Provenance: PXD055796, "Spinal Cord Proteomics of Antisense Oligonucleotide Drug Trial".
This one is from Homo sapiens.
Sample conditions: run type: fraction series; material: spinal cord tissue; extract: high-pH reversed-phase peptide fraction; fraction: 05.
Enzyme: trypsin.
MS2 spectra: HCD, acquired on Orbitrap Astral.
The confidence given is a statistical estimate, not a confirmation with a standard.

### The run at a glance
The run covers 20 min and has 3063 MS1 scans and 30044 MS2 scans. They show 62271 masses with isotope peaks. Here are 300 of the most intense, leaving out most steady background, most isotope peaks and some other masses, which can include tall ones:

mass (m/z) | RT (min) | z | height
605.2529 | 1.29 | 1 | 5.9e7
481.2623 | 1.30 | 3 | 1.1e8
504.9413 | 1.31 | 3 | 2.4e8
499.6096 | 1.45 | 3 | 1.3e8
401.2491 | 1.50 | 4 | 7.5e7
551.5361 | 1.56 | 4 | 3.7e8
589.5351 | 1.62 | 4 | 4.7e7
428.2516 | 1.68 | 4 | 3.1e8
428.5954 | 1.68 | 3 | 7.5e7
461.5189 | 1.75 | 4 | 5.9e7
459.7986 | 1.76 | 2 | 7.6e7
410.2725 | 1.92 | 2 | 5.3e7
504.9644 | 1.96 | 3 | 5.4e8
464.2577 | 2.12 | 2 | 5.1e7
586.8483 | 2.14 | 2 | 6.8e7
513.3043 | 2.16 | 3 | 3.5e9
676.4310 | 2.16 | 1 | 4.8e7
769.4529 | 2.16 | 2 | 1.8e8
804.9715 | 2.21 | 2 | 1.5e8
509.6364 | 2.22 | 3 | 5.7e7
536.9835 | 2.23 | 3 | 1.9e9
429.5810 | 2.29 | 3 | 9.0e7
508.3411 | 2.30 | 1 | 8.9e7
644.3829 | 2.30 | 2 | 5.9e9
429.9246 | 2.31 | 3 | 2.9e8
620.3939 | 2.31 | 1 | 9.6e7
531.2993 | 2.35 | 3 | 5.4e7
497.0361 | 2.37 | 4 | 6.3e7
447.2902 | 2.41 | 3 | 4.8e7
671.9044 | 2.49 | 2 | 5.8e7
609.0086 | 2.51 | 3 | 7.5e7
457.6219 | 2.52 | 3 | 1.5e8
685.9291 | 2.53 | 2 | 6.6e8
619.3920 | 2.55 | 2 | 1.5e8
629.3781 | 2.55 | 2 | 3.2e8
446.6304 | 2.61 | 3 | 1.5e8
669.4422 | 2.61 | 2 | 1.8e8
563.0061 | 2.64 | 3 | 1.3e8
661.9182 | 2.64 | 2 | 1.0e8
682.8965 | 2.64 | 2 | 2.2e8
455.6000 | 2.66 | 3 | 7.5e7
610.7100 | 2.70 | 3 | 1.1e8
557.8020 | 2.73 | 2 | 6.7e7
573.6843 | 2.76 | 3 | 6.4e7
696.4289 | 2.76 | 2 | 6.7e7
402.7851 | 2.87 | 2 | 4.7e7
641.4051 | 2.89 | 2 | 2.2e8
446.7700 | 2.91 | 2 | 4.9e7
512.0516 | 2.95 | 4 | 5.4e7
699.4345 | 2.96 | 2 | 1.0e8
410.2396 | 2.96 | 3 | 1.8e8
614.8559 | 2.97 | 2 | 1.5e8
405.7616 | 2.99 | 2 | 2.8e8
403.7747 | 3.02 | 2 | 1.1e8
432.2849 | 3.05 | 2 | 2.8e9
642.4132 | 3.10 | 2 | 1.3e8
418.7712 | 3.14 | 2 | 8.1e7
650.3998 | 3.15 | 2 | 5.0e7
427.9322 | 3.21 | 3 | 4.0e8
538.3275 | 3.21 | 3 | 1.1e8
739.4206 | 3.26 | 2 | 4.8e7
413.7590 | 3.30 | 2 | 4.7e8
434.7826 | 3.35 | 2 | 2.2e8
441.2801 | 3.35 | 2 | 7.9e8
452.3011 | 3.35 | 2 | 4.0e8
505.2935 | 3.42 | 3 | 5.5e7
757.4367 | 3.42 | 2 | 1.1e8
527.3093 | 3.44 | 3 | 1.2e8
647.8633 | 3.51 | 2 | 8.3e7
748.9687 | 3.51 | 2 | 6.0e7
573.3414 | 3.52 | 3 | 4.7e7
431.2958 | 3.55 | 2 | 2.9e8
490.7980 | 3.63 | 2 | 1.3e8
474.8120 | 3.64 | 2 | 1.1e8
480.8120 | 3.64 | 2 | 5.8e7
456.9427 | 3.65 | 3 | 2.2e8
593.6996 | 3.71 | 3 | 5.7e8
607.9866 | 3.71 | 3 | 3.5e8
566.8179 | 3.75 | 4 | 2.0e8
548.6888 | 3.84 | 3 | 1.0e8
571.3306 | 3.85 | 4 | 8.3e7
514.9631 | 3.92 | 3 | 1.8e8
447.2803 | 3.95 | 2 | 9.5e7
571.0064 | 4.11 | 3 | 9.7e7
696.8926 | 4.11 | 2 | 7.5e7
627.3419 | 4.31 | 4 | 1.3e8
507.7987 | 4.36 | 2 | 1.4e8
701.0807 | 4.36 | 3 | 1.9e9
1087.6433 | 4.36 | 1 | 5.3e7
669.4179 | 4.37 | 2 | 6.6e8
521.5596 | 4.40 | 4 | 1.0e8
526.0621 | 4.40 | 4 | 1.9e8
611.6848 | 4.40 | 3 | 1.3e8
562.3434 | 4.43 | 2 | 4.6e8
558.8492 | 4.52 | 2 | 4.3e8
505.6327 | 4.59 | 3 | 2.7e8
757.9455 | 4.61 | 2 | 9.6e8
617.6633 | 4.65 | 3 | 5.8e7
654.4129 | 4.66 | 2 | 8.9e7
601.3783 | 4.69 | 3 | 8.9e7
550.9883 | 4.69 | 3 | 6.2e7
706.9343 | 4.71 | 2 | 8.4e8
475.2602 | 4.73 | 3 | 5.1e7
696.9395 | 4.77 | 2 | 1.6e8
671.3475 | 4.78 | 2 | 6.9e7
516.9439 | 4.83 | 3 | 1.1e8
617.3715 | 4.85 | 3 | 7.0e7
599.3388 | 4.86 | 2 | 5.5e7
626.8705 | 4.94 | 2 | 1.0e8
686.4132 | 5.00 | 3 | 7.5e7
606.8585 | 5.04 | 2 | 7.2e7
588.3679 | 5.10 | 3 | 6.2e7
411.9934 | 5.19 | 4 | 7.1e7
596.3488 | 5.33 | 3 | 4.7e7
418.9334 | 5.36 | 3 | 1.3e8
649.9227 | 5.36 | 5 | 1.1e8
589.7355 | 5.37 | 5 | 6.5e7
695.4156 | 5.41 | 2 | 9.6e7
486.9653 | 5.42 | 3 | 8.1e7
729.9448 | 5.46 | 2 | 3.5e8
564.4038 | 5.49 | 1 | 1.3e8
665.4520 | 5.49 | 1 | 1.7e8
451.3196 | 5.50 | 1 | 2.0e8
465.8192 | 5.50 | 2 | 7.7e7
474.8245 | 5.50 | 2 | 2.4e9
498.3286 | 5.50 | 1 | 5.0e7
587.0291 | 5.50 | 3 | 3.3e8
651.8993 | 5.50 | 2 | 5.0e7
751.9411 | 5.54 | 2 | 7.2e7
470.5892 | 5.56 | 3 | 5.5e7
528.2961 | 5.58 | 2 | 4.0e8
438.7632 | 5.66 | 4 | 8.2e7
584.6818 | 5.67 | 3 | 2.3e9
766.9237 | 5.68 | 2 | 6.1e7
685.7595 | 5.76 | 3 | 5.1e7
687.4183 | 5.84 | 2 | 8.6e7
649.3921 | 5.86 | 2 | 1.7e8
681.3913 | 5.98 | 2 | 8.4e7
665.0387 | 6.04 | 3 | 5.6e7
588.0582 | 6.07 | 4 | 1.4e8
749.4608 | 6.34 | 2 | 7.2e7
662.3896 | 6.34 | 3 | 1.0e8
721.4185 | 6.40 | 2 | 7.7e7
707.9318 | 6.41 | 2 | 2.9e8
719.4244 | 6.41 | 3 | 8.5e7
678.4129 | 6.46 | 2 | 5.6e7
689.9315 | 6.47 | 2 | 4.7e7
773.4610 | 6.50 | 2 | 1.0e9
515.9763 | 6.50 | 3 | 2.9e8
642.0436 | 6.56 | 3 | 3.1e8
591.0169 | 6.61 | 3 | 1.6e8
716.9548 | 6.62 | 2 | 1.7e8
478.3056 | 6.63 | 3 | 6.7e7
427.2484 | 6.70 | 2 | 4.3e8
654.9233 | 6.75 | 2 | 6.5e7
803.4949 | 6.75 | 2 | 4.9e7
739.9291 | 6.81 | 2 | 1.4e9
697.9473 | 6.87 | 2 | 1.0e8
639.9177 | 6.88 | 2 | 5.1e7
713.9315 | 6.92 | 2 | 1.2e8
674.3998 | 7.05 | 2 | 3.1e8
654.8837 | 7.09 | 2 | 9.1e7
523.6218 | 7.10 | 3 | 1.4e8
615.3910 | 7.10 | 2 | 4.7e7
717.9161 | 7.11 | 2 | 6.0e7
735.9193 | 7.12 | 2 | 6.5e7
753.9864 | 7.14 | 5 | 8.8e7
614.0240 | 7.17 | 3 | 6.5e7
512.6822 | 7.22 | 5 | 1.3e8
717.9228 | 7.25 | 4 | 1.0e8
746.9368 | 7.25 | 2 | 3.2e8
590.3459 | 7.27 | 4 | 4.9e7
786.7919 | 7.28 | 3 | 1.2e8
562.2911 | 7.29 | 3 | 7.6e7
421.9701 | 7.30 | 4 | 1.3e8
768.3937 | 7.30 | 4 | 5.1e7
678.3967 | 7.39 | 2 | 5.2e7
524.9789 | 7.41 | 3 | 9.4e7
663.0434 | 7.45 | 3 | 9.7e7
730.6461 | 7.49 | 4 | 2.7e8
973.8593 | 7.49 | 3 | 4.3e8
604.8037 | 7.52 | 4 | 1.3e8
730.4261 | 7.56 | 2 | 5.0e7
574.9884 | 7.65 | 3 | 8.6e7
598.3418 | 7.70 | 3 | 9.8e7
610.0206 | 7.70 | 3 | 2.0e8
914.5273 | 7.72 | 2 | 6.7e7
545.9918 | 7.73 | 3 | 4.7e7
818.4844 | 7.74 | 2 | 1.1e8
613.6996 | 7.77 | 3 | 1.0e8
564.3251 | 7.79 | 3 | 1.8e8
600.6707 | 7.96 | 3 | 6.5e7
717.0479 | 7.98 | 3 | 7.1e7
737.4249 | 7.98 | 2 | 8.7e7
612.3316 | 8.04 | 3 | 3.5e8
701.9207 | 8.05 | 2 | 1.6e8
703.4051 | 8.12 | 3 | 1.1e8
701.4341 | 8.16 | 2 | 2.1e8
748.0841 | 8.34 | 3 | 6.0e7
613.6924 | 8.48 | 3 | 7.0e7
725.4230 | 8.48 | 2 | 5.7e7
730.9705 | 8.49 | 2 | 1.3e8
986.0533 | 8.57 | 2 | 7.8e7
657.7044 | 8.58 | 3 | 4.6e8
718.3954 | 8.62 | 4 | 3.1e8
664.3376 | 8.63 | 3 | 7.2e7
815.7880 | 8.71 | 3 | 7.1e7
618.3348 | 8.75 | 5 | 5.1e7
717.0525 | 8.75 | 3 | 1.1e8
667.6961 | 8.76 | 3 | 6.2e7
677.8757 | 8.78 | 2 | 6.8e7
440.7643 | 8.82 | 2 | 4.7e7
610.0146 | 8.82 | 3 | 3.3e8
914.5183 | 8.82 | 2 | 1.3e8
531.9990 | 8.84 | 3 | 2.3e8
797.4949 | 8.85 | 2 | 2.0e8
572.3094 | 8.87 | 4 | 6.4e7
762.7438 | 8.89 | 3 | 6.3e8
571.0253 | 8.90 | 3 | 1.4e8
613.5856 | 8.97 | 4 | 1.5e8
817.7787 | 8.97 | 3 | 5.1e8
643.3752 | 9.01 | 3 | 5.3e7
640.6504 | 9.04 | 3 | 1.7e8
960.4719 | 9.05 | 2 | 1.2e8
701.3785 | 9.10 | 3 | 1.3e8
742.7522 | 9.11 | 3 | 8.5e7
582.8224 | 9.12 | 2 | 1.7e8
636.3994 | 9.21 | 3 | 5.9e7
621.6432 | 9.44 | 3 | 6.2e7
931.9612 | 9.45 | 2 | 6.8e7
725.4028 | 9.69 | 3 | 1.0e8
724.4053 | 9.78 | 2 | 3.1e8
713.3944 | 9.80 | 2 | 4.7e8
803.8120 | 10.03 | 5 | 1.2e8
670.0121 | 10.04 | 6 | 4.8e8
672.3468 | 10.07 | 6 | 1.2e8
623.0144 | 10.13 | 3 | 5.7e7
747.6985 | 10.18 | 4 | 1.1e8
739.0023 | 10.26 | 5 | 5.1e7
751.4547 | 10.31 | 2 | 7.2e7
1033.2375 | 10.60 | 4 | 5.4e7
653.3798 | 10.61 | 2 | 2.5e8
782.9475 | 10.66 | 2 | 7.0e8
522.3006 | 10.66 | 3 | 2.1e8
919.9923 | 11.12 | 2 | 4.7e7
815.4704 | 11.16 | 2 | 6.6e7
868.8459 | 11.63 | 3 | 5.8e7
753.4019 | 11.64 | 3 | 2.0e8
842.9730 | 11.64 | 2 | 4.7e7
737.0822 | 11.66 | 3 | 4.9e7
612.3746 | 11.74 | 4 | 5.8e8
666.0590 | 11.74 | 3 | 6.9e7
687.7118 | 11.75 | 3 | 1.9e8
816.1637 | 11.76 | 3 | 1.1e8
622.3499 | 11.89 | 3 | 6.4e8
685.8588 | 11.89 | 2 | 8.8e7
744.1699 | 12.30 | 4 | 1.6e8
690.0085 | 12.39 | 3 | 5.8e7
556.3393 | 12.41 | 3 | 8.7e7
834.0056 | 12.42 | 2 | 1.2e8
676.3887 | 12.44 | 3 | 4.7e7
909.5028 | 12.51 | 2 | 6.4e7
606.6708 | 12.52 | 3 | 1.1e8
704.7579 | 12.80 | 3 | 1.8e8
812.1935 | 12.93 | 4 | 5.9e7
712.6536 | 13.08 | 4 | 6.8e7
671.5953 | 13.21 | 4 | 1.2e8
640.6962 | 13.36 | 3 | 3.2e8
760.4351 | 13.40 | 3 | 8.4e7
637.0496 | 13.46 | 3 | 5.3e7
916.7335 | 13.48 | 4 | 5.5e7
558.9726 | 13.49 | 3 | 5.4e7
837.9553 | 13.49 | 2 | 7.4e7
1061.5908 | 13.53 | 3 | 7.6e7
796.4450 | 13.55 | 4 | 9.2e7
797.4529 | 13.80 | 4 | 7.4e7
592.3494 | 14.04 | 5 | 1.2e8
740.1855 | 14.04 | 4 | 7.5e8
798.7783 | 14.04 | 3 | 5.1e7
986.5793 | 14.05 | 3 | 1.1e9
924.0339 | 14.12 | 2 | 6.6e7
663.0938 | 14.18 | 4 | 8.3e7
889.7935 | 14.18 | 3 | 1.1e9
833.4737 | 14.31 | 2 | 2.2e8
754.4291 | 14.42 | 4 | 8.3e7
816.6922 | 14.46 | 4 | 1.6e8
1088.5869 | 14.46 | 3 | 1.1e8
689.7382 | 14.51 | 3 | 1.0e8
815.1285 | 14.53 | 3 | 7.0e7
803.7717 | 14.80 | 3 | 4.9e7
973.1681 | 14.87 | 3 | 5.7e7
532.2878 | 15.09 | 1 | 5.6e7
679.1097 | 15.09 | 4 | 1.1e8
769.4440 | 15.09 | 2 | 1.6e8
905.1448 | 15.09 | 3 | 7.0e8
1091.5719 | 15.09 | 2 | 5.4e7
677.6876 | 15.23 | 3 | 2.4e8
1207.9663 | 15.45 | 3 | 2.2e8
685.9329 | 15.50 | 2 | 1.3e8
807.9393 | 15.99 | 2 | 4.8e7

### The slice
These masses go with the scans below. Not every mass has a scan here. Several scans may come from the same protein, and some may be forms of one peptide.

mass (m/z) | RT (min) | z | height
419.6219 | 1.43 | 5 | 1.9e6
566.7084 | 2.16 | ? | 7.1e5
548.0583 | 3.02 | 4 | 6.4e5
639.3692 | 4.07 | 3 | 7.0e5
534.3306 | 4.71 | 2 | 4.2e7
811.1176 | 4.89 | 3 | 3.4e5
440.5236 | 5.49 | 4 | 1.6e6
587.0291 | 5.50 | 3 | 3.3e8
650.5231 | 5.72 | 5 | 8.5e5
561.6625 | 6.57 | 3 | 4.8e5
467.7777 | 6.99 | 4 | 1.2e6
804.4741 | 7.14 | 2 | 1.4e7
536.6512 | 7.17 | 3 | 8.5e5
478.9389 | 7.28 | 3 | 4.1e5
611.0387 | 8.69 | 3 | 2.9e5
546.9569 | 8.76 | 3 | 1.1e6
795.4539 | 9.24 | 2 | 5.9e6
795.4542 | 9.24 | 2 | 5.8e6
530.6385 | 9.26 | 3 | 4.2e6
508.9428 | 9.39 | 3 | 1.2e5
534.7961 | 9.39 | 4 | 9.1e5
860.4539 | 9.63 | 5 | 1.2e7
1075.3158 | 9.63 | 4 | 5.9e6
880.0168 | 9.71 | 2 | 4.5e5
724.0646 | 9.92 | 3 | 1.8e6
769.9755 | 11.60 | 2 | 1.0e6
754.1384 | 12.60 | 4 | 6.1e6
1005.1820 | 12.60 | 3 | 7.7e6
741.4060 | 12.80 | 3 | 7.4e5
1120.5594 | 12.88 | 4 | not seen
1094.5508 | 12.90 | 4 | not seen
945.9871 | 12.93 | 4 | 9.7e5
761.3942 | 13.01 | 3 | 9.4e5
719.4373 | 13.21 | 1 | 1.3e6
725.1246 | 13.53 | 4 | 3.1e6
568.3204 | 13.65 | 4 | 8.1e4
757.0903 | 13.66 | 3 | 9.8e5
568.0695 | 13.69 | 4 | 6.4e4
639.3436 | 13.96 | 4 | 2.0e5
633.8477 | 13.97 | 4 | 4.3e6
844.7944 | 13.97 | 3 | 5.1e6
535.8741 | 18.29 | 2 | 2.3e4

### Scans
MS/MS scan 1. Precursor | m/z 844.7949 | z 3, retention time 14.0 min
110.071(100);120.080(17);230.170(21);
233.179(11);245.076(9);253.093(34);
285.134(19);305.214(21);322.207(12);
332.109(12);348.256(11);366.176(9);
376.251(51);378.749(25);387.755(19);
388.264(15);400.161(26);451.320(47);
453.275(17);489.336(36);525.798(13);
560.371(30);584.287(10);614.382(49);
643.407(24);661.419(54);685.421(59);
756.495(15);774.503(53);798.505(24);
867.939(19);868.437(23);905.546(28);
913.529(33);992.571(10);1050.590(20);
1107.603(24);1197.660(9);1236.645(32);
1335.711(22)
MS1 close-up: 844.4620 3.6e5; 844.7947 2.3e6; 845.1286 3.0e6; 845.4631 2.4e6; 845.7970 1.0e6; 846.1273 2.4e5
Peaks accounted for:
  110.07 imm H
  685.42 y3
  661.42 b4
  774.50 b5
  376.25 b1
  614.38 y2
  451.32 y1
  489.34 b2
  253.09 internal HD
  913.53 y5
  1236.65 b9
  560.37 b3
  905.55 b6
  400.16 internal FHD
  798.51 y4
  1107.60 b8
  643.41 b4-H2O
  868.44 b13²⁺ 13C
  1335.71 b10
  305.21 tag ion
  1050.59 y6
  285.13 internal FH
  867.94 b13²⁺
  120.08 imm F
  756.50 b5-H2O
  525.80 y6²⁺
  332.11 internal SDE
  348.26 a1
  992.57 b7
  245.08 internal DE
  1197.66 y7
  366.18 internal HDI
Suggested sequence: (tmtpro)-AIATLMSDEVFHDIAYK(tmtpro)
Estimated confidence: very strong
Source protein: Electrogenic sodium bicarbonate cotransporter 1 (SLC4A4, Q9Y6R1)

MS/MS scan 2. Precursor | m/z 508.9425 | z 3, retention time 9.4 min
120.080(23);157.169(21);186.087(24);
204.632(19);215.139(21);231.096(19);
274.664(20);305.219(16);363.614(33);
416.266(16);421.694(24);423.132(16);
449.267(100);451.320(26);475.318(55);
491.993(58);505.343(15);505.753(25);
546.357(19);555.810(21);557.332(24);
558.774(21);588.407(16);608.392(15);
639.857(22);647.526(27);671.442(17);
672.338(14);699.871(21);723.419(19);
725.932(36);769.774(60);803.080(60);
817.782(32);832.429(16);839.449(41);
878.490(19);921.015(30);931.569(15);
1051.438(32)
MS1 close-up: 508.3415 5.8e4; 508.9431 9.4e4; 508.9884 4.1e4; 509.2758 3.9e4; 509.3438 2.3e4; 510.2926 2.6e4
Peaks accounted for:
  449.27 b2
  120.08 imm F
  558.77 y10-NH3²⁺
  231.10 y2
  832.43 y7
Suggested sequence: (tmtpro)-SGPFGQIFRPD
Estimated confidence: very weak
Next best: (tmtpro)-SGPFGQLFRPD, very weak
These differ only by I and L, which have the same mass.
Source protein: Tubulin beta-4B chain (TUBB4B, P68371) (or a close relative), if the peptide is right

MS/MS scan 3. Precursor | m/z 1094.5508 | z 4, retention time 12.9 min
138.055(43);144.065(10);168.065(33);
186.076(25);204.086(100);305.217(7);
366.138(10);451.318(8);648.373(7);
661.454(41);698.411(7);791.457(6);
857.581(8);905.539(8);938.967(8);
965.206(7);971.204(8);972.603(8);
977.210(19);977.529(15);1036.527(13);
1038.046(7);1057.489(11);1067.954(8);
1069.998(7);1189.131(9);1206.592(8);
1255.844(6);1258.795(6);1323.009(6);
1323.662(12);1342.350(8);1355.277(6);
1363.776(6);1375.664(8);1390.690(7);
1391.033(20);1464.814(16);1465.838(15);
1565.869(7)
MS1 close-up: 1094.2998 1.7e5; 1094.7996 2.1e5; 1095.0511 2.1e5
Peaks accounted for: no ion series assigned
Suggested sequence: no peptide assigned

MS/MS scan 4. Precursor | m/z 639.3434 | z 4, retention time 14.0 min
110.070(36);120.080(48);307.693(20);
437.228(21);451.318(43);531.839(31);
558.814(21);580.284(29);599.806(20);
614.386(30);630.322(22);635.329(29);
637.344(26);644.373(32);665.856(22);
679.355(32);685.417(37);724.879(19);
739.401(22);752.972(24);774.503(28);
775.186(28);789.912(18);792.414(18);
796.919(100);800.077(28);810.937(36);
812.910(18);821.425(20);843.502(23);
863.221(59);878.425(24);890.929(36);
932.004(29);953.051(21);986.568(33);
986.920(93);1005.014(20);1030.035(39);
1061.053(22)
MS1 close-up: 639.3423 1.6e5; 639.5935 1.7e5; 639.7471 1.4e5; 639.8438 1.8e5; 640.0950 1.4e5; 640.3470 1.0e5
Peaks accounted for:
  120.08 imm F
  451.32 y1
  685.42 y3
  110.07 imm H
  890.93 y12²⁺
  614.39 y2
  774.50 b5
  821.43 b12²⁺
  307.69 y2²⁺
Suggested sequence: (tmtpro)-AIATLMSDEVFHDIAYK(tmtpro), carrying a sodium ion in place of a proton (+21.982 Da) at an undetermined site
Estimated confidence: weak
Source protein: Electrogenic sodium bicarbonate cotransporter 1 (SLC4A4, Q9Y6R1), if the peptide is right

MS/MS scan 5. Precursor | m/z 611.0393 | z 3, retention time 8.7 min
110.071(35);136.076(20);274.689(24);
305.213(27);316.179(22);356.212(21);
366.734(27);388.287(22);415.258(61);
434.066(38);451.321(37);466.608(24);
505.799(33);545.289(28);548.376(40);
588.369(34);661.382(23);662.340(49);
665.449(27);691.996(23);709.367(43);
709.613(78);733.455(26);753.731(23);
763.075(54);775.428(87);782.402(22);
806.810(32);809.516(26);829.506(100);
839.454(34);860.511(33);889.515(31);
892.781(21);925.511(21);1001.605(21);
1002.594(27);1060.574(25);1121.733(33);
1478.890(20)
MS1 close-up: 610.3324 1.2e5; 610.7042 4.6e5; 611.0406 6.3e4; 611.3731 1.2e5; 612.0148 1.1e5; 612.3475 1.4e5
Peaks accounted for:
  829.51 y5
  775.43 b6
  415.26 y5²⁺
  662.34 b5
  548.38 y2
  451.32 y1
  305.21 tag ion
  366.73 y4²⁺
  274.69 y2²⁺
  1001.61 b8
Suggested sequence: (tmtpro)-AGGGDLLLPPSPK(tmtpro) with an M+1 precursor
Estimated confidence: very strong
Source protein: Brefeldin A-inhibited guanine nucleotide-exchange protein 3 (ARFGEF3, Q5TH69)

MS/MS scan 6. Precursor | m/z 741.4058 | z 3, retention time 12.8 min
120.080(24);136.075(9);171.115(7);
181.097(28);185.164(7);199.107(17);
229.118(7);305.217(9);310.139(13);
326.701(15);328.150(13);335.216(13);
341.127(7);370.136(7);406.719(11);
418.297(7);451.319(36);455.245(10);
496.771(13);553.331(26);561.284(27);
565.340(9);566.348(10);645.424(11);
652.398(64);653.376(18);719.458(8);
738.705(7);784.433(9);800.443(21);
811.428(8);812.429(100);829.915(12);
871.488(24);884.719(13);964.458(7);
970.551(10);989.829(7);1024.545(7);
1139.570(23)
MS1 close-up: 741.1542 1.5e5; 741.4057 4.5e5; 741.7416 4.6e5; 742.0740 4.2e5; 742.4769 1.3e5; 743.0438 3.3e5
Peaks accounted for:
  812.43 b4
  652.40 b3
  451.32 y1
  181.10 internal PT-H2O
  553.33 b2
  120.08 imm F
  871.49 y5
  1139.57 b7
  800.44 y4
  653.38 y3
  199.11 internal PT
  328.15 internal PTE
  310.14 internal PTE-H2O
  970.55 y6
  566.35 y2
  784.43 a4
  171.12 internal VA
Suggested sequence: (tmtpro)-TFVC(cam)PTEIVAFSDK(tmtpro)
Estimated confidence: very strong
Source protein: Thioredoxin-dependent peroxide reductase, mitochondrial (PRDX3, P30048)

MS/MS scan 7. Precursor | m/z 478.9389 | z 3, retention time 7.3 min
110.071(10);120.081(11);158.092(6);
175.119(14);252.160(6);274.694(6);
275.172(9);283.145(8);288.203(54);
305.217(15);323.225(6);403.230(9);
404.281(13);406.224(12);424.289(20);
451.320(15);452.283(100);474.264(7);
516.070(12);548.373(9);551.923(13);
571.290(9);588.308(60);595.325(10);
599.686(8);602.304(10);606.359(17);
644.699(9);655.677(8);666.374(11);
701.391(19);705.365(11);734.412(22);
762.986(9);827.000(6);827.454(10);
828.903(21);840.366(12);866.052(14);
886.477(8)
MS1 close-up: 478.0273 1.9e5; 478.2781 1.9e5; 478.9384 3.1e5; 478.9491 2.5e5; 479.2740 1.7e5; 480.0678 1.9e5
Peaks accounted for:
  452.28 b1
  588.31 y5
  288.20 y2
  734.41 b4
  424.29 a1
  701.39 y6
  606.36 b3
  175.12 y1
  406.22 y7-H2O²⁺
  120.08 imm F
  403.23 y3
  571.29 y5-NH3
  886.48 y8
  474.26 y4
  158.09 y1-NH3
Suggested sequence: (tmtpro)-FPGQLNADLR
Estimated confidence: very strong
Source protein: Tubulin beta-4B chain (TUBB4B, P68371) (or a close relative)

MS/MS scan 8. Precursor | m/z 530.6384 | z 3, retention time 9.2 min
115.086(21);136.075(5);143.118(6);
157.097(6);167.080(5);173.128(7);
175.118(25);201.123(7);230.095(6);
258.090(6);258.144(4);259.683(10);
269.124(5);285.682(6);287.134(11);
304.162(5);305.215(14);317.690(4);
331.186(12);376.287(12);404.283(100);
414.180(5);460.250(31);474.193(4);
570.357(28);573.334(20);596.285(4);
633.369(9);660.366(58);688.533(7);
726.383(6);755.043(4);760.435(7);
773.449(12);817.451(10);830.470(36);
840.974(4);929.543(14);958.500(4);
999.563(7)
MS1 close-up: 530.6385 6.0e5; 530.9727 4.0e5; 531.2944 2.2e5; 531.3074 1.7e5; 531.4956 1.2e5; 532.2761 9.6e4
Peaks accounted for:
  404.28 b1
  660.37 y6
  830.47 y8
  460.25 y4
  175.12 y1
  573.33 y5
  929.54 y9
  305.22 tag ion
  773.45 y7
  376.29 a1
  287.13 y2-NH3
  817.45 b5
  633.37 a3
  201.12 internal LS
  760.44 b4
  173.13 internal LS-CO
  999.56 b7-H2O
  157.10 internal VG
  258.09 internal PC(cam)
  230.10 internal PC(cam)-CO
  414.18 internal PC(cam)VG
  304.16 y2
  258.14 internal GLS
Suggested sequence: (tmtpro)-VPC(cam)VGLSIGVER
Estimated confidence: very strong
Source protein: Histidine--tRNA ligase, cytoplasmic (HARS1, P12081) (or a close relative)

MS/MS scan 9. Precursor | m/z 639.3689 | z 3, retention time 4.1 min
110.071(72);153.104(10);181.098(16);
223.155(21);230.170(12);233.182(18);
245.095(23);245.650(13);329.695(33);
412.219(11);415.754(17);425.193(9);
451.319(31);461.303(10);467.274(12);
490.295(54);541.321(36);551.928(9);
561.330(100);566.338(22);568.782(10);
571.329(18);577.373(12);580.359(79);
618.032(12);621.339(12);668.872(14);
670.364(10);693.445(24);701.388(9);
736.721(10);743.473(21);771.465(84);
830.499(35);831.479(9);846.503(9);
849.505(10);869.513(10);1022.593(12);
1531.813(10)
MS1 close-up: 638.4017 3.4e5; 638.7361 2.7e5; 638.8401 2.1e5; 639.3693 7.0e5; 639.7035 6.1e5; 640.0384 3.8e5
Peaks accounted for:
  561.33 b3
  771.47 b5
  580.36 y2
  110.07 imm H
  490.30 b2
  830.50 y4
  451.32 y1
  693.45 y3
  245.10 internal PM(ox)
  743.47 a5
  415.75 y4²⁺
  668.87 b10²⁺
  1022.59 b8-CH4SO
  618.03 precursor-CH4SO³⁺
  621.34 y8-NH3²⁺
Suggested sequence: (tmtpro)-GQAPLPM(ox)AHIEK(tmtpro)
Estimated confidence: very strong
Source protein: Coiled-coil and C2 domain-containing protein 1B (CC2D1B, Q5T0F9)

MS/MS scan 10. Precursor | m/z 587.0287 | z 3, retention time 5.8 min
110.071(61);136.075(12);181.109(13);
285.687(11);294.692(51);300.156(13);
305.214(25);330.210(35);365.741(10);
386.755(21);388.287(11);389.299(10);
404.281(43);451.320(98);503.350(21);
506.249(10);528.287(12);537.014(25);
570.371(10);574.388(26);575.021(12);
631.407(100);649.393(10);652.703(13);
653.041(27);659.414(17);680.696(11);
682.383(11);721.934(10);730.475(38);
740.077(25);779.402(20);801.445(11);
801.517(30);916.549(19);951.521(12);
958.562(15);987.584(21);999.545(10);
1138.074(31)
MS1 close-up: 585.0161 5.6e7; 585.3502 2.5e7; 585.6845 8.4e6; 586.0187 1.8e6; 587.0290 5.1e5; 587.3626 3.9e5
Peaks accounted for:
  451.32 y1
  110.07 imm H
  294.69 y2²⁺
  330.21 y3²⁺
  305.21 tag ion
  987.58 b8
  386.76 y4²⁺
  916.55 y6
  659.41 y3
Suggested sequence: (tmtpro)-ALGSLPSGLAHK(tmtpro)
Estimated confidence: strong
Source protein: Zinc finger protein 648 (ZNF648, Q5T619)

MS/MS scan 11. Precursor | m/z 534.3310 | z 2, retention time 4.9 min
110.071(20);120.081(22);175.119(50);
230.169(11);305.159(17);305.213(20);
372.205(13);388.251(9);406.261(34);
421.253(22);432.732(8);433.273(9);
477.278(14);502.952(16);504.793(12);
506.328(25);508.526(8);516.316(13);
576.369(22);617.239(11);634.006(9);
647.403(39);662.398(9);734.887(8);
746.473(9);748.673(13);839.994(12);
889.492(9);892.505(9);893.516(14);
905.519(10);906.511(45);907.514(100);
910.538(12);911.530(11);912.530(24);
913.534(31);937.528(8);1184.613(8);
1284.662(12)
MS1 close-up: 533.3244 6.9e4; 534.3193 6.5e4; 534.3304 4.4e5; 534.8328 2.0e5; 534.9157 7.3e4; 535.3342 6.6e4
Peaks accounted for:
  175.12 y1
  647.40 b4
  406.26 b1
  421.25 y3
  576.37 b3
  120.08 imm F
  305.21 tag ion
  305.16 y2-NH3
  662.40 y6
  746.47 b5
Suggested sequence: (tmtpro)-TVAAVFR
Estimated confidence: strong
Source protein: Tubulin beta-4B chain (TUBB4B, P68371) (or a close relative)

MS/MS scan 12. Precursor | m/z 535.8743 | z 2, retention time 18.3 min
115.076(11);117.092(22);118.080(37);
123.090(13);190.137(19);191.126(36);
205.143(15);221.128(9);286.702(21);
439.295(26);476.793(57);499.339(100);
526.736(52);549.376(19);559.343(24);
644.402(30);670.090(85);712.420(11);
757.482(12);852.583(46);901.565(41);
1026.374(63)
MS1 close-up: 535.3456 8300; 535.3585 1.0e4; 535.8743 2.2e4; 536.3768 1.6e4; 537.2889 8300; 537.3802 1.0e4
Peaks accounted for: no ion series assigned
Suggested sequence: no peptide assigned

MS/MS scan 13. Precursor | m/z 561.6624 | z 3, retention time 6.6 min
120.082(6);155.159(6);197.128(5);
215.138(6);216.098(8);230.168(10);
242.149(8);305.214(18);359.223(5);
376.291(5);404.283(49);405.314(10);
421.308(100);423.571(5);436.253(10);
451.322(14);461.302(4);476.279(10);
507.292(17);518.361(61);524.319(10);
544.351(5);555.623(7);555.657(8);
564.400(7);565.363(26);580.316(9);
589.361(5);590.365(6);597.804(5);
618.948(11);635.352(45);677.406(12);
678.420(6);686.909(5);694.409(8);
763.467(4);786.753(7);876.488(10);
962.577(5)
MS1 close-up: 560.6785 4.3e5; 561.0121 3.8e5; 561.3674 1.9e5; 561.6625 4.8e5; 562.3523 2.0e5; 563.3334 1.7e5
Peaks accounted for:
  635.35 b3
  565.36 y2
  305.21 tag ion
  507.29 b2
  451.32 y1
  436.25 b1
  876.49 b5
  694.41 y3
  555.66 precursor-H2O³⁺
Suggested sequence: (tmtpro)-MAQLQLENK(tmtpro)
Estimated confidence: very strong
Source protein: Girdin (CCDC88A, Q3V6T2)

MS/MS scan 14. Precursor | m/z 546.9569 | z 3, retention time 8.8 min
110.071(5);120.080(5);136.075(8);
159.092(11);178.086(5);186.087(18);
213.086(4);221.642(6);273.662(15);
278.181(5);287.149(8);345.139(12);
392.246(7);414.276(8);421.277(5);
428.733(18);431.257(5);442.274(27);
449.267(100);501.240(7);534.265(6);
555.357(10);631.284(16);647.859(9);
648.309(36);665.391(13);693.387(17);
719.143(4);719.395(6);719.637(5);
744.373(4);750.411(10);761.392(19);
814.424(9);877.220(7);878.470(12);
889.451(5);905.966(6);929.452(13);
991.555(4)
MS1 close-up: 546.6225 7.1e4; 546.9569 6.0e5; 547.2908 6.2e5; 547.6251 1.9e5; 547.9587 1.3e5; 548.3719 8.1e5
Peaks accounted for:
  449.27 b2
  648.31 y5
  761.39 y6
  186.09 internal GQ
  693.39 b4
  631.28 y5-NH3
  665.39 a4
  929.45 y8-NH3
  345.14 y3
  878.47 b6
  750.41 b5
  647.86 b9²⁺
  501.24 y4
  392.25 b1
  421.28 a2
  889.45 y7
  431.26 b2-H2O
  120.08 imm F
  744.37 y6-NH3
  213.09 internal PD
  991.56 b7
Suggested sequence: (tmtpro)-SGPFGQIFRPDN
Estimated confidence: weak
Next best: (tmtpro)-SGPFGQLFRPDN, weak
These differ only by I and L, which have the same mass.
Source protein: Tubulin beta-4B chain (TUBB4B, P68371) (or a close relative)

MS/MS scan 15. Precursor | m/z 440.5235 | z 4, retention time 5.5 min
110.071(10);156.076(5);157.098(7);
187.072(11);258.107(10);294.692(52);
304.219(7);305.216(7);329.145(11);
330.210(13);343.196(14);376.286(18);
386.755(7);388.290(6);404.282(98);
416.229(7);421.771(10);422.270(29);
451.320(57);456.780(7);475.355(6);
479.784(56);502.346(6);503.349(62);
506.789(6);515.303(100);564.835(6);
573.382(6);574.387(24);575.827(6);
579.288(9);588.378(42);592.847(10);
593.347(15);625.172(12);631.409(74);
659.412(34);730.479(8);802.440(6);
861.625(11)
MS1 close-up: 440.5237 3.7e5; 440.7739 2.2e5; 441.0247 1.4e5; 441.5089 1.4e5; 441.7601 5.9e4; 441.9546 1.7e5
Same neutral mass as scan 10, at another charge and at about the same time. Recurring here: scan 10's y1, y2²⁺, y3, y3²⁺ and y4²⁺.
Peaks accounted for:
  451.32 y1
  294.69 y2²⁺
  588.38 y2
  659.41 y3
  330.21 y3²⁺
  110.07 imm H
  386.76 y4²⁺
  305.22 tag ion
Suggested sequence: (tmtpro)-ALGSLPSGLAHK(tmtpro)
Estimated confidence: strong
Source protein: Zinc finger protein 648 (ZNF648, Q5T619)

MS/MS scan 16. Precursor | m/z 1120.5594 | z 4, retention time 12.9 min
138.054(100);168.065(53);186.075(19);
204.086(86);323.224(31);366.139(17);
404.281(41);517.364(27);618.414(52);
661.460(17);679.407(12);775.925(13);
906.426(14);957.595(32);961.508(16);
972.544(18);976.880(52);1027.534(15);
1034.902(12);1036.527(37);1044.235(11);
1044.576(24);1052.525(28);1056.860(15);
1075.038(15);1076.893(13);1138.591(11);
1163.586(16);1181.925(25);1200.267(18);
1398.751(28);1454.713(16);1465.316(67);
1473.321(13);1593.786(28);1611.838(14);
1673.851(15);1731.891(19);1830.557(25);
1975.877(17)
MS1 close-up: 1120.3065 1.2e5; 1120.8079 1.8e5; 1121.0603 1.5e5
Peaks accounted for: no ion series assigned
Suggested sequence: unidentified

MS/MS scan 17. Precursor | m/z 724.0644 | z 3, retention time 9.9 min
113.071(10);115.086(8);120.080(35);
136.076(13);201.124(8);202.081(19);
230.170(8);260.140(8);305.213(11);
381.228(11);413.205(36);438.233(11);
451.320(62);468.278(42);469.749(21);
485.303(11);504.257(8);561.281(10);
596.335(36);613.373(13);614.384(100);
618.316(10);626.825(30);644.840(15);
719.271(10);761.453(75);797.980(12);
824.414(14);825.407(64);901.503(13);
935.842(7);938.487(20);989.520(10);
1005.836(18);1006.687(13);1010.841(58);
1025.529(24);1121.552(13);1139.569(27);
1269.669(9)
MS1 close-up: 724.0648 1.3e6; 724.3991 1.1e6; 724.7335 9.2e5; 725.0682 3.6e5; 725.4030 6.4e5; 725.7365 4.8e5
Peaks accounted for:
  614.38 y2
  761.45 y3
  825.41 b4
  451.32 y1
  468.28 b1
  596.34 b2
  120.08 imm F
  1025.53 b6
  938.49 b5
  136.08 imm Y
  381.23 y3²⁺
  305.21 tag ion
  201.12 internal LS
Suggested sequence: (tmtpro)-YQNDLSN(deam)LRFYK(tmtpro)
Estimated confidence: moderate
Next best: (tmtpro)-YQNDLSNLRFYK(tmtpro) with an M+1 precursor, very weak
A deamidated peptide is hard to tell from a heavier isotope of the unmodified one.
Source protein: Opioid growth factor receptor-like protein 1 (OGFRL1, Q5TC84)

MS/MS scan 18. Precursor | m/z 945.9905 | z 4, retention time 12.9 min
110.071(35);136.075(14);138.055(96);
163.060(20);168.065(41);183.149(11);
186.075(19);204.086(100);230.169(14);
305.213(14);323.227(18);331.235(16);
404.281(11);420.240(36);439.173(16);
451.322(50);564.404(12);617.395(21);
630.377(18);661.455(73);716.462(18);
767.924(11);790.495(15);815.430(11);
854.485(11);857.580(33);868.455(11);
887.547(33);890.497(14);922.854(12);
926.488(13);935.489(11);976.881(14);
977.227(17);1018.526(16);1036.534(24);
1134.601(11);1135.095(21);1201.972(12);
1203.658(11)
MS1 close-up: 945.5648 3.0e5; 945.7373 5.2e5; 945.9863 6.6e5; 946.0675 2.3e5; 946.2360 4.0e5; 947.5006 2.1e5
Peaks accounted for: no ion series assigned
Suggested sequence: unidentified

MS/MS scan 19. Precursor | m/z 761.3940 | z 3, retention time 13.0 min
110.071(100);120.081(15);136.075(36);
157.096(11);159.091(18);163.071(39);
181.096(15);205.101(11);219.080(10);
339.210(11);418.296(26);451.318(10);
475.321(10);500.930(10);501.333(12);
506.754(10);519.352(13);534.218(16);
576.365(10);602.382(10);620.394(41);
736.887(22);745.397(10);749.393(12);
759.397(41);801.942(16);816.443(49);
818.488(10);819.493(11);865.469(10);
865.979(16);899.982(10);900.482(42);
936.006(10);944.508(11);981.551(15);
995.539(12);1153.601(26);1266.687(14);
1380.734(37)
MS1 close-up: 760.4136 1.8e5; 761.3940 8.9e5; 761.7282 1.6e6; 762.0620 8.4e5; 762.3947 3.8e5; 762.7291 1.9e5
Peaks accounted for:
  110.07 imm H
  900.48 b14-NH3²⁺
  759.40 b11²⁺
  620.39 b3
  163.07 y2
  1380.73 b10
  136.08 imm Y
  1153.60 b8
  418.30 b1
  534.22 internal PTYGD
  981.55 b6
  1266.69 b9
  519.35 b2
  501.33 b2-H2O
  944.51 b15²⁺
  819.49 b5 13C
  865.47 b13²⁺
  818.49 b5
  936.01 b15-NH3²⁺
  219.08 internal MS
  899.98 b14-H2O²⁺
  602.38 b3-H2O
Suggested sequence: (tmtpro)-LTTPTYGDLNHLVSATMSG
Estimated confidence: very strong
Source protein: Tubulin beta-4B chain (TUBB4B, P68371) (or a close relative)

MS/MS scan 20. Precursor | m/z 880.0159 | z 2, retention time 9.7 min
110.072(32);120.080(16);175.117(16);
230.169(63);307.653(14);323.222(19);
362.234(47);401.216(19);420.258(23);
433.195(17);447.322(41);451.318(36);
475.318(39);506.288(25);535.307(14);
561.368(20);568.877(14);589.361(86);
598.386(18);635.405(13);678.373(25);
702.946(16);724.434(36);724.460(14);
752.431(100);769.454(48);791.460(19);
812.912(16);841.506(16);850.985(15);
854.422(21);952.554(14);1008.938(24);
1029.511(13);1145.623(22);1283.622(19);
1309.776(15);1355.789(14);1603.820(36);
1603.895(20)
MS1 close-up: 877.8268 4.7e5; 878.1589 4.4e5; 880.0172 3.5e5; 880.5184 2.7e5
Peaks accounted for:
  451.32 y1
  678.37 b4
  506.29 b2
  791.46 b5
  598.39 y2
  120.08 imm F
Suggested sequence: (tmtpro)-NSTAIQELFK(tmtpro)
Estimated confidence: moderate
Source protein: Tubulin beta-4B chain (TUBB4B, P68371) (or a close relative), if the peptide is right

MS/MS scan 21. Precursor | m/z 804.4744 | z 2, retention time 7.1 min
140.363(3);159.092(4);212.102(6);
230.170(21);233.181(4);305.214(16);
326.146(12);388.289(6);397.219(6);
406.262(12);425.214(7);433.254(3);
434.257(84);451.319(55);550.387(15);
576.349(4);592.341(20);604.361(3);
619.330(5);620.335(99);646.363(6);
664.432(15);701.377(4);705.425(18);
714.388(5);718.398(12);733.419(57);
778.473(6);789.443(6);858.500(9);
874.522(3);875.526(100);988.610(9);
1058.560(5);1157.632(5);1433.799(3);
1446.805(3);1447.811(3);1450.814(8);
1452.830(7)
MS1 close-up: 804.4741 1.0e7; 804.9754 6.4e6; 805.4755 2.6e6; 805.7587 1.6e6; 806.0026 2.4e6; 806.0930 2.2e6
Peaks accounted for:
  875.53 y5
  620.34 b2
  434.26 b1
  733.42 b3
  451.32 y1
  592.34 a2
  705.43 a3
  305.21 tag ion
  550.39 y2
  664.43 y3
  326.15 internal PNN
  406.26 a1
  858.50 y5-NH3
  988.61 y6
  425.21 internal PNNV
  778.47 y4
  212.10 internal PN
  1058.56 b6
  1157.63 b7
  159.09 imm W
Suggested sequence: (tmtpro)-EWIPNNVK(tmtpro)
Estimated confidence: very strong
Source protein: Tubulin beta-4B chain (TUBB4B, P68371) (or a close relative)

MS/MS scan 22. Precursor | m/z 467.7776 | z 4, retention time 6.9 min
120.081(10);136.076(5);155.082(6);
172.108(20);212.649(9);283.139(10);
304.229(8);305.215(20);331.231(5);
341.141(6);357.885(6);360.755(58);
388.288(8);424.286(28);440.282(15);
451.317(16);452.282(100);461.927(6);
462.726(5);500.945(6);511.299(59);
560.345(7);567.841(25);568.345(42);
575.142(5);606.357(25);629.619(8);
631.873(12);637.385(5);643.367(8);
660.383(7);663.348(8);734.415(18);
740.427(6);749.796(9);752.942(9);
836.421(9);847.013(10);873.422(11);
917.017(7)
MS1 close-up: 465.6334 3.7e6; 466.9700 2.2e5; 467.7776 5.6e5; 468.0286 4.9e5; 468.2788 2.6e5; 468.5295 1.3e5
Compared with scan 7, the neutral mass is about 433.29 Da heavier. Shared peaks include scan 7's b1, b3 and b4.
Peaks accounted for:
  452.28 b1
  511.30 y6²⁺
  360.76 y3²⁺
  424.29 a1
  606.36 b3
  567.84 y7²⁺
  305.22 tag ion
  734.42 b4
  451.32 y1
  631.87 y8²⁺
  283.14 internal PGQ
  120.08 imm F
  660.38 y9²⁺
  155.08 internal PG
Suggested sequence: (tmtpro)-FPGQLN(deam)ADLRK(tmtpro)
Estimated confidence: strong
Source protein: Tubulin beta-4B chain (TUBB4B, P68371) (or a close relative)

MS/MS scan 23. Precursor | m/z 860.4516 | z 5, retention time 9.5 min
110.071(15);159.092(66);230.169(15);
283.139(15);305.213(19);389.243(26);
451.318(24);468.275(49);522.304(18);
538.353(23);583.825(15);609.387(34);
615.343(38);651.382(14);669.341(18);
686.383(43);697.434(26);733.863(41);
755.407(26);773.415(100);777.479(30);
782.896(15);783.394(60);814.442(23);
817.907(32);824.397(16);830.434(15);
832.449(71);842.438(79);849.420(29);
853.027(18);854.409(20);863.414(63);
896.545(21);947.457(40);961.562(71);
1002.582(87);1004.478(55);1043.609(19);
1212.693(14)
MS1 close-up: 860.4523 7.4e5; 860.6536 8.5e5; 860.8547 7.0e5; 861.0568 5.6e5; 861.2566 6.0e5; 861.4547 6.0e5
Peaks accounted for:
  1002.58 y14²⁺
  961.56 y7
  159.09 imm W
  863.41 b12²⁺
  783.39 b11²⁺
  1004.48 b15²⁺
  733.86 b10²⁺
  947.46 b14²⁺
  609.39 y3
  777.48 y5
  389.24 y5²⁺
  697.43 y8²⁺
  451.32 y1
  538.35 y2
  814.44 b4
  896.55 y12²⁺
  854.41 b12-H2O²⁺
  305.21 tag ion
  669.34 b9²⁺
  853.03 y11²⁺
  110.07 imm H
  283.14 internal PAN
  651.38 b3
Suggested sequence: (tmtpro)-AFQYVETHGEVC(cam)PANWTPDSPTIK(tmtpro)PSPAASK(tmtpro)
Estimated confidence: very strong
Source protein: Thioredoxin-dependent peroxide reductase, mitochondrial (PRDX3, P30048)

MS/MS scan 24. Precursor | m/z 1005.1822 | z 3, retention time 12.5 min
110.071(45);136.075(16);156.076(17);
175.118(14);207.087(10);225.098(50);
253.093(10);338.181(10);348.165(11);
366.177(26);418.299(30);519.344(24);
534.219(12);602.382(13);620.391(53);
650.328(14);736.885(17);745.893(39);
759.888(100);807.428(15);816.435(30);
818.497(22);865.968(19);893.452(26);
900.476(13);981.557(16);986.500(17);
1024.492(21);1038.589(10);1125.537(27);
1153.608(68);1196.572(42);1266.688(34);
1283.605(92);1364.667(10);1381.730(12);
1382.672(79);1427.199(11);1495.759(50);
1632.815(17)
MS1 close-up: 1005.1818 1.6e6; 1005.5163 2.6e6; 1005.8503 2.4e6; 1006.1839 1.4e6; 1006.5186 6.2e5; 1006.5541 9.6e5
Against scan 19, this peptide measures about 731.36 Da heavier. Shared peaks include that scan's b1, b2, b3, b5, b6, b8 and b9.
Peaks accounted for:
  759.89 b11²⁺
  1283.61 y12
  1382.67 y13
  1153.61 b8
  620.39 b3
  1495.76 y14
  225.10 internal N(deam)H-CO
  110.07 imm H
  1196.57 y11
  1266.69 b9
  816.44 b12²⁺
  418.30 b1
  1125.54 y10
  366.18 internal LN(deam)H
  893.45 y8
  519.34 b2
  818.50 b5
  1024.49 y9
  865.97 b13²⁺
  1632.82 y15
  136.08 imm Y
  981.56 b6
  807.43 b12-H2O²⁺
  650.33 y5
  175.12 y1
  602.38 b3-H2O
  900.48 b14-H2O²⁺
  1381.73 b10
  534.22 internal PTYGD
  253.09 internal N(deam)H
  1038.59 b7
Suggested sequence: (tmtpro)-LTTPTYGDLN(deam)HLVSATMSGVTTC(cam)LR
Estimated confidence: very strong
Source protein: Tubulin beta-4B chain (TUBB4B, P68371) (or a close relative)

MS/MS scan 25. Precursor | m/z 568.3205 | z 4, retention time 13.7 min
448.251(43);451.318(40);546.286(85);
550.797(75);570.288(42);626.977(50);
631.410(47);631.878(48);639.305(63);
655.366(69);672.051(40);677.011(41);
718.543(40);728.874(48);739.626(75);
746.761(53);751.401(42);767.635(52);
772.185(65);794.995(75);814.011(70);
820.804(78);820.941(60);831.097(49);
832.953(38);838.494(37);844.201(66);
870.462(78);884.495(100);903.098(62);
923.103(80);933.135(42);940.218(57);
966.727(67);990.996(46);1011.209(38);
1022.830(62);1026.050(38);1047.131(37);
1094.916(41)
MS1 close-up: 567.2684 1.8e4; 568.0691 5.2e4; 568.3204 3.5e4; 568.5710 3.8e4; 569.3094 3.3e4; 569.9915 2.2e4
Peaks accounted for:
  546.29 y4
  655.37 b9²⁺
Suggested sequence: (tmtpro)-IAAEHC(cam)IPLLTSLLEER with an M+1 precursor
Estimated confidence: weak
Source protein: Exportin-4 (XPO4, Q9C0E2), if the peptide is right

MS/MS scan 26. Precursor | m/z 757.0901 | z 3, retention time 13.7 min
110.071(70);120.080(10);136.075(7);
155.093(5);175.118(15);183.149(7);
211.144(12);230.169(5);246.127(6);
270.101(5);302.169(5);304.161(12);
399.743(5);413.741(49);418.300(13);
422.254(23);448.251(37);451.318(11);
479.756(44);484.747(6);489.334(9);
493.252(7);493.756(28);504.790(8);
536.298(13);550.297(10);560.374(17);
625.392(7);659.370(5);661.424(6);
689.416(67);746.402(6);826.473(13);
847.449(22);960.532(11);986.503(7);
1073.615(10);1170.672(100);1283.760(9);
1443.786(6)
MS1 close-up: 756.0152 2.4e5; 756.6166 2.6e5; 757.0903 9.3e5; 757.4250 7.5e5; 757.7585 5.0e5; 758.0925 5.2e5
Peaks accounted for:
  1170.67 y10
  110.07 imm H
  689.42 b4
  413.74 b5²⁺
  493.76 b6²⁺
  847.45 y7
  560.37 b3
  175.12 y1
  418.30 b1
  826.47 b5
  304.16 y2
  211.14 internal IP
  960.53 y8
  1073.62 y9
  550.30 b7²⁺
  1283.76 y11
  489.33 b2
  625.39 internal PLLTSL
  183.15 internal IP-CO
  986.50 b6
  661.42 a4
  746.40 y6
  484.75 b6-H2O²⁺
  1443.79 y12
  659.37 y5
  302.17 internal LTS
Suggested sequence: (tmtpro)-IAAEHC(cam)IPLLTSLLEER
Estimated confidence: very strong
Source protein: Exportin-4 (XPO4, Q9C0E2)

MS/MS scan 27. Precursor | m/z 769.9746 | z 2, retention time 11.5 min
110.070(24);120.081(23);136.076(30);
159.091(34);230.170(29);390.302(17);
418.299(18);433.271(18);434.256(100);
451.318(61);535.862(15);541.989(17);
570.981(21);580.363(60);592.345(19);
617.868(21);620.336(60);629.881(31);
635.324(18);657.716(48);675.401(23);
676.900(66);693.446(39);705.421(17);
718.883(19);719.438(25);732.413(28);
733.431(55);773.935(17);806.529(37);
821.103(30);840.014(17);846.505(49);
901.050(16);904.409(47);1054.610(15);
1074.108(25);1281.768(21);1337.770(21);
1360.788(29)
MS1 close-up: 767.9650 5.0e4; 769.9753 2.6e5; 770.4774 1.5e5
Peaks accounted for:
  434.26 b1
  451.32 y1
  620.34 b2
  580.36 y2
  846.51 b4
  693.45 y3
  806.53 y4
  159.09 imm W
  592.35 a2
  705.42 a3
Suggested sequence: (tmtpro)-EWILLEK(tmtpro)
Estimated confidence: very strong
Source protein: Exportin-4 (XPO4, Q9C0E2)

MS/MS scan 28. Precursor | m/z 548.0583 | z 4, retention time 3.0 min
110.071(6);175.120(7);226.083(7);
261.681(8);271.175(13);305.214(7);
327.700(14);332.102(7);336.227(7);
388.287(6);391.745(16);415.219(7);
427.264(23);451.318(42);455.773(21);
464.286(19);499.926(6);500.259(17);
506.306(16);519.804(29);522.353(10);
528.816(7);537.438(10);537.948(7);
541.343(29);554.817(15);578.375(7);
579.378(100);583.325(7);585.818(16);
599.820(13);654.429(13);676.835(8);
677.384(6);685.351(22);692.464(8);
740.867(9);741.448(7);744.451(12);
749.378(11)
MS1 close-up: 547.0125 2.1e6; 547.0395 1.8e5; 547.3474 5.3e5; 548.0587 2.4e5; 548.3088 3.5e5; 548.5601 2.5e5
Peaks accounted for:
  579.38 y3
  451.32 y1
  541.34 b2
  519.80 b7²⁺
  427.26 b5²⁺
  685.35 b10²⁺
  455.77 b6²⁺
  391.75 b4²⁺
  654.43 b3
  599.82 b8²⁺
  271.18 b2²⁺
  749.38 b11²⁺
  522.35 y2
  740.87 b11-NH3²⁺
  676.84 b10-NH3²⁺
  692.46 y4
  261.68 y2²⁺
  305.21 tag ion
  332.10 internal C(cam)GN
  110.07 imm H
Suggested sequence: (tmtpro)-VHIQAGQC(cam)GNQIGAK(tmtpro)
Estimated confidence: weak
Next best: (tmtpro)-VHLQAGQC(cam)GNQIGAK(tmtpro), weak
These differ only by I and L, which have the same mass.
Source protein: Tubulin beta-4B chain (TUBB4B, P68371) (or a close relative)

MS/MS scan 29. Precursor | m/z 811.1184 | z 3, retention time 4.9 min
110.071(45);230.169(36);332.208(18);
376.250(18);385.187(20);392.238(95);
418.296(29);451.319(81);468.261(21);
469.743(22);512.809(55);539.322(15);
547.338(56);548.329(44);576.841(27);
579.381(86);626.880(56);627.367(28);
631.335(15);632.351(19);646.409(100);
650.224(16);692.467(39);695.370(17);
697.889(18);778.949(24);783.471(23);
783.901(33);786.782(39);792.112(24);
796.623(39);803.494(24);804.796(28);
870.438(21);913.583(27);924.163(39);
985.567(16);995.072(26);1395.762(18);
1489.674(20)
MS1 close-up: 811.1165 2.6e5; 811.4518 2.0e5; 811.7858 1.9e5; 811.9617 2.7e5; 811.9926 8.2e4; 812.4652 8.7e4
Peaks accounted for:
  646.41 b3
  392.24 b4²⁺
  579.38 y3
  451.32 y1
  547.34 b2
  512.81 b6²⁺
  110.07 imm H
  548.33 b7²⁺
  692.47 y4
  576.84 b8²⁺
  803.49 y5-NH3
  783.47 b4
  870.44 b13²⁺
  632.35 b9-NH3²⁺
  539.32 b7-H2O²⁺
Suggested sequence: (tmtpro)-EIVHIQAGQC(cam)GNQIGAK(tmtpro)
Estimated confidence: weak
Next best: (tmtpro)-EIVHLQAGQC(cam)GNQIGAK(tmtpro), weak
These differ only by I and L, which have the same mass.
Source protein: Tubulin beta-4B chain (TUBB4B, P68371) (or a close relative)

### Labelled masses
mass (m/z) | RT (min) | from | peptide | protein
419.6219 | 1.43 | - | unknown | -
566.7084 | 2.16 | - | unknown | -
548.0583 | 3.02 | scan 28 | (tmtpro)-VHIQAGQC(cam)GNQIGAK(tmtpro) (I or L uncertain) | TUBB4B (or a close relative)
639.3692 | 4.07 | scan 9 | (tmtpro)-GQAPLPM(ox)AHIEK(tmtpro) | CC2D1B
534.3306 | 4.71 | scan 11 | (tmtpro)-TVAAVFR | TUBB4B (or a close relative)
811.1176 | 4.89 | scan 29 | (tmtpro)-EIVHIQAGQC(cam)GNQIGAK(tmtpro) (I or L uncertain) | TUBB4B (or a close relative)
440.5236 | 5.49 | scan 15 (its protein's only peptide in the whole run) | (tmtpro)-ALGSLPSGLAHK(tmtpro) | ZNF648 (rests on one peptide)
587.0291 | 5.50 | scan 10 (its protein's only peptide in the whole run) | (tmtpro)-ALGSLPSGLAHK(tmtpro) | ZNF648 (rests on one peptide)
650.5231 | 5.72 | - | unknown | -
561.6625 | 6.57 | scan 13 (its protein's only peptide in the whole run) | (tmtpro)-MAQLQLENK(tmtpro) | CCDC88A (rests on one peptide)
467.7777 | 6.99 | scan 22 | (tmtpro)-FPGQLN(deam)ADLRK(tmtpro) | TUBB4B (or a close relative)
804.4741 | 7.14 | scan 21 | (tmtpro)-EWIPNNVK(tmtpro) | TUBB4B (or a close relative)
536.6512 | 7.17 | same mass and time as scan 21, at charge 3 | (tmtpro)-EWIPNNVK(tmtpro) | TUBB4B (or a close relative)
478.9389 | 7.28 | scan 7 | (tmtpro)-FPGQLNADLR | TUBB4B (or a close relative)
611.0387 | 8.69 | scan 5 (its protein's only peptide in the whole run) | (tmtpro)-AGGGDLLLPPSPK(tmtpro) with an M+1 precursor | ARFGEF3 (rests on one peptide)
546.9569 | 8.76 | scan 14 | (tmtpro)-SGPFGQIFRPDN (I or L uncertain) | TUBB4B (or a close relative)
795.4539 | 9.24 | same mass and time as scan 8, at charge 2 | (tmtpro)-VPC(cam)VGLSIGVER | HARS1 (or a close relative)
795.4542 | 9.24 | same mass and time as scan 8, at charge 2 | (tmtpro)-VPC(cam)VGLSIGVER | HARS1 (or a close relative)
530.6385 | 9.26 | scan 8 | (tmtpro)-VPC(cam)VGLSIGVER | HARS1 (or a close relative)
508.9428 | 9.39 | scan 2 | (tmtpro)-SGPFGQIFRPD (only a guess) | TUBB4B (or a close relative), if the peptide is right
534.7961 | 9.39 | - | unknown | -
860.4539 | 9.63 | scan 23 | (tmtpro)-AFQYVETHGEVC(cam)PANWTPDSPTIK(tmtpro)PSPAASK(tmtpro) | PRDX3
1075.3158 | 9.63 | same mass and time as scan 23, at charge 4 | (tmtpro)-AFQYVETHGEVC(cam)PANWTPDSPTIK(tmtpro)PSPAASK(tmtpro) | PRDX3
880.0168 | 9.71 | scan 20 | (tmtpro)-NSTAIQELFK(tmtpro) (uncertain) | TUBB4B (or a close relative), if the peptide is right
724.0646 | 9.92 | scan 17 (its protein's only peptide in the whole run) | (tmtpro)-YQNDLSN(deam)LRFYK(tmtpro) (uncertain) | OGFRL1 (rests on one peptide)
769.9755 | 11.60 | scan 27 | (tmtpro)-EWILLEK(tmtpro) | XPO4
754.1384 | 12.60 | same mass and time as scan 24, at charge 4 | (tmtpro)-LTTPTYGDLN(deam)HLVSATMSGVTTC(cam)LR | TUBB4B (or a close relative)
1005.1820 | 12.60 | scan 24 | (tmtpro)-LTTPTYGDLN(deam)HLVSATMSGVTTC(cam)LR | TUBB4B (or a close relative)
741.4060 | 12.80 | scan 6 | (tmtpro)-TFVC(cam)PTEIVAFSDK(tmtpro) | PRDX3
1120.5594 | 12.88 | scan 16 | unknown | -
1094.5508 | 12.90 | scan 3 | unknown | -
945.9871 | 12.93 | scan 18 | unknown | -
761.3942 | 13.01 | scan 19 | (tmtpro)-LTTPTYGDLNHLVSATMSG | TUBB4B (or a close relative)
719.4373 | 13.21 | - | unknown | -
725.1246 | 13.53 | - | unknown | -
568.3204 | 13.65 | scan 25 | (tmtpro)-IAAEHC(cam)IPLLTSLLEER with an M+1 precursor (only a guess) | XPO4, if the peptide is right
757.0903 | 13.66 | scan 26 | (tmtpro)-IAAEHC(cam)IPLLTSLLEER | XPO4
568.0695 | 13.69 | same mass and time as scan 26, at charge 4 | (tmtpro)-IAAEHC(cam)IPLLTSLLEER | XPO4
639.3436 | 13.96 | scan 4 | (tmtpro)-AIATLMSDEVFHDIAYK(tmtpro) + a sodium ion in place of a proton (+21.982 Da) (site open) (only a guess) | SLC4A4, if the peptide is right
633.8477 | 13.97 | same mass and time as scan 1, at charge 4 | (tmtpro)-AIATLMSDEVFHDIAYK(tmtpro) | SLC4A4
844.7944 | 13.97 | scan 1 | (tmtpro)-AIATLMSDEVFHDIAYK(tmtpro) | SLC4A4
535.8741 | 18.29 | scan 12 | unknown | -

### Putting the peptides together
- Scans 6 and 23: 2 peptides of Thioredoxin-dependent peroxide reductase, mitochondrial (PRDX3, P30048). These scans cover residues 105-118 and 218-248 of its 256 residues.
- Scans 7, 11, 14, 19, 21, 22, 24, 28 and 29: 9 peptides of Tubulin beta-4B chain (TUBB4B, P68371). These scans cover residues 3-19, 78-89, 217-252, 312-318 and 343-350 of its 445 residues. Each could also come from a close relative. Scans 2 and 20 may belong here too.
- Scans 26 and 27: 2 peptides of Exportin-4 (XPO4, Q9C0E2). These scans cover residues 81-87 and 487-503 of its 1151 residues. Scan 25 may belong here too.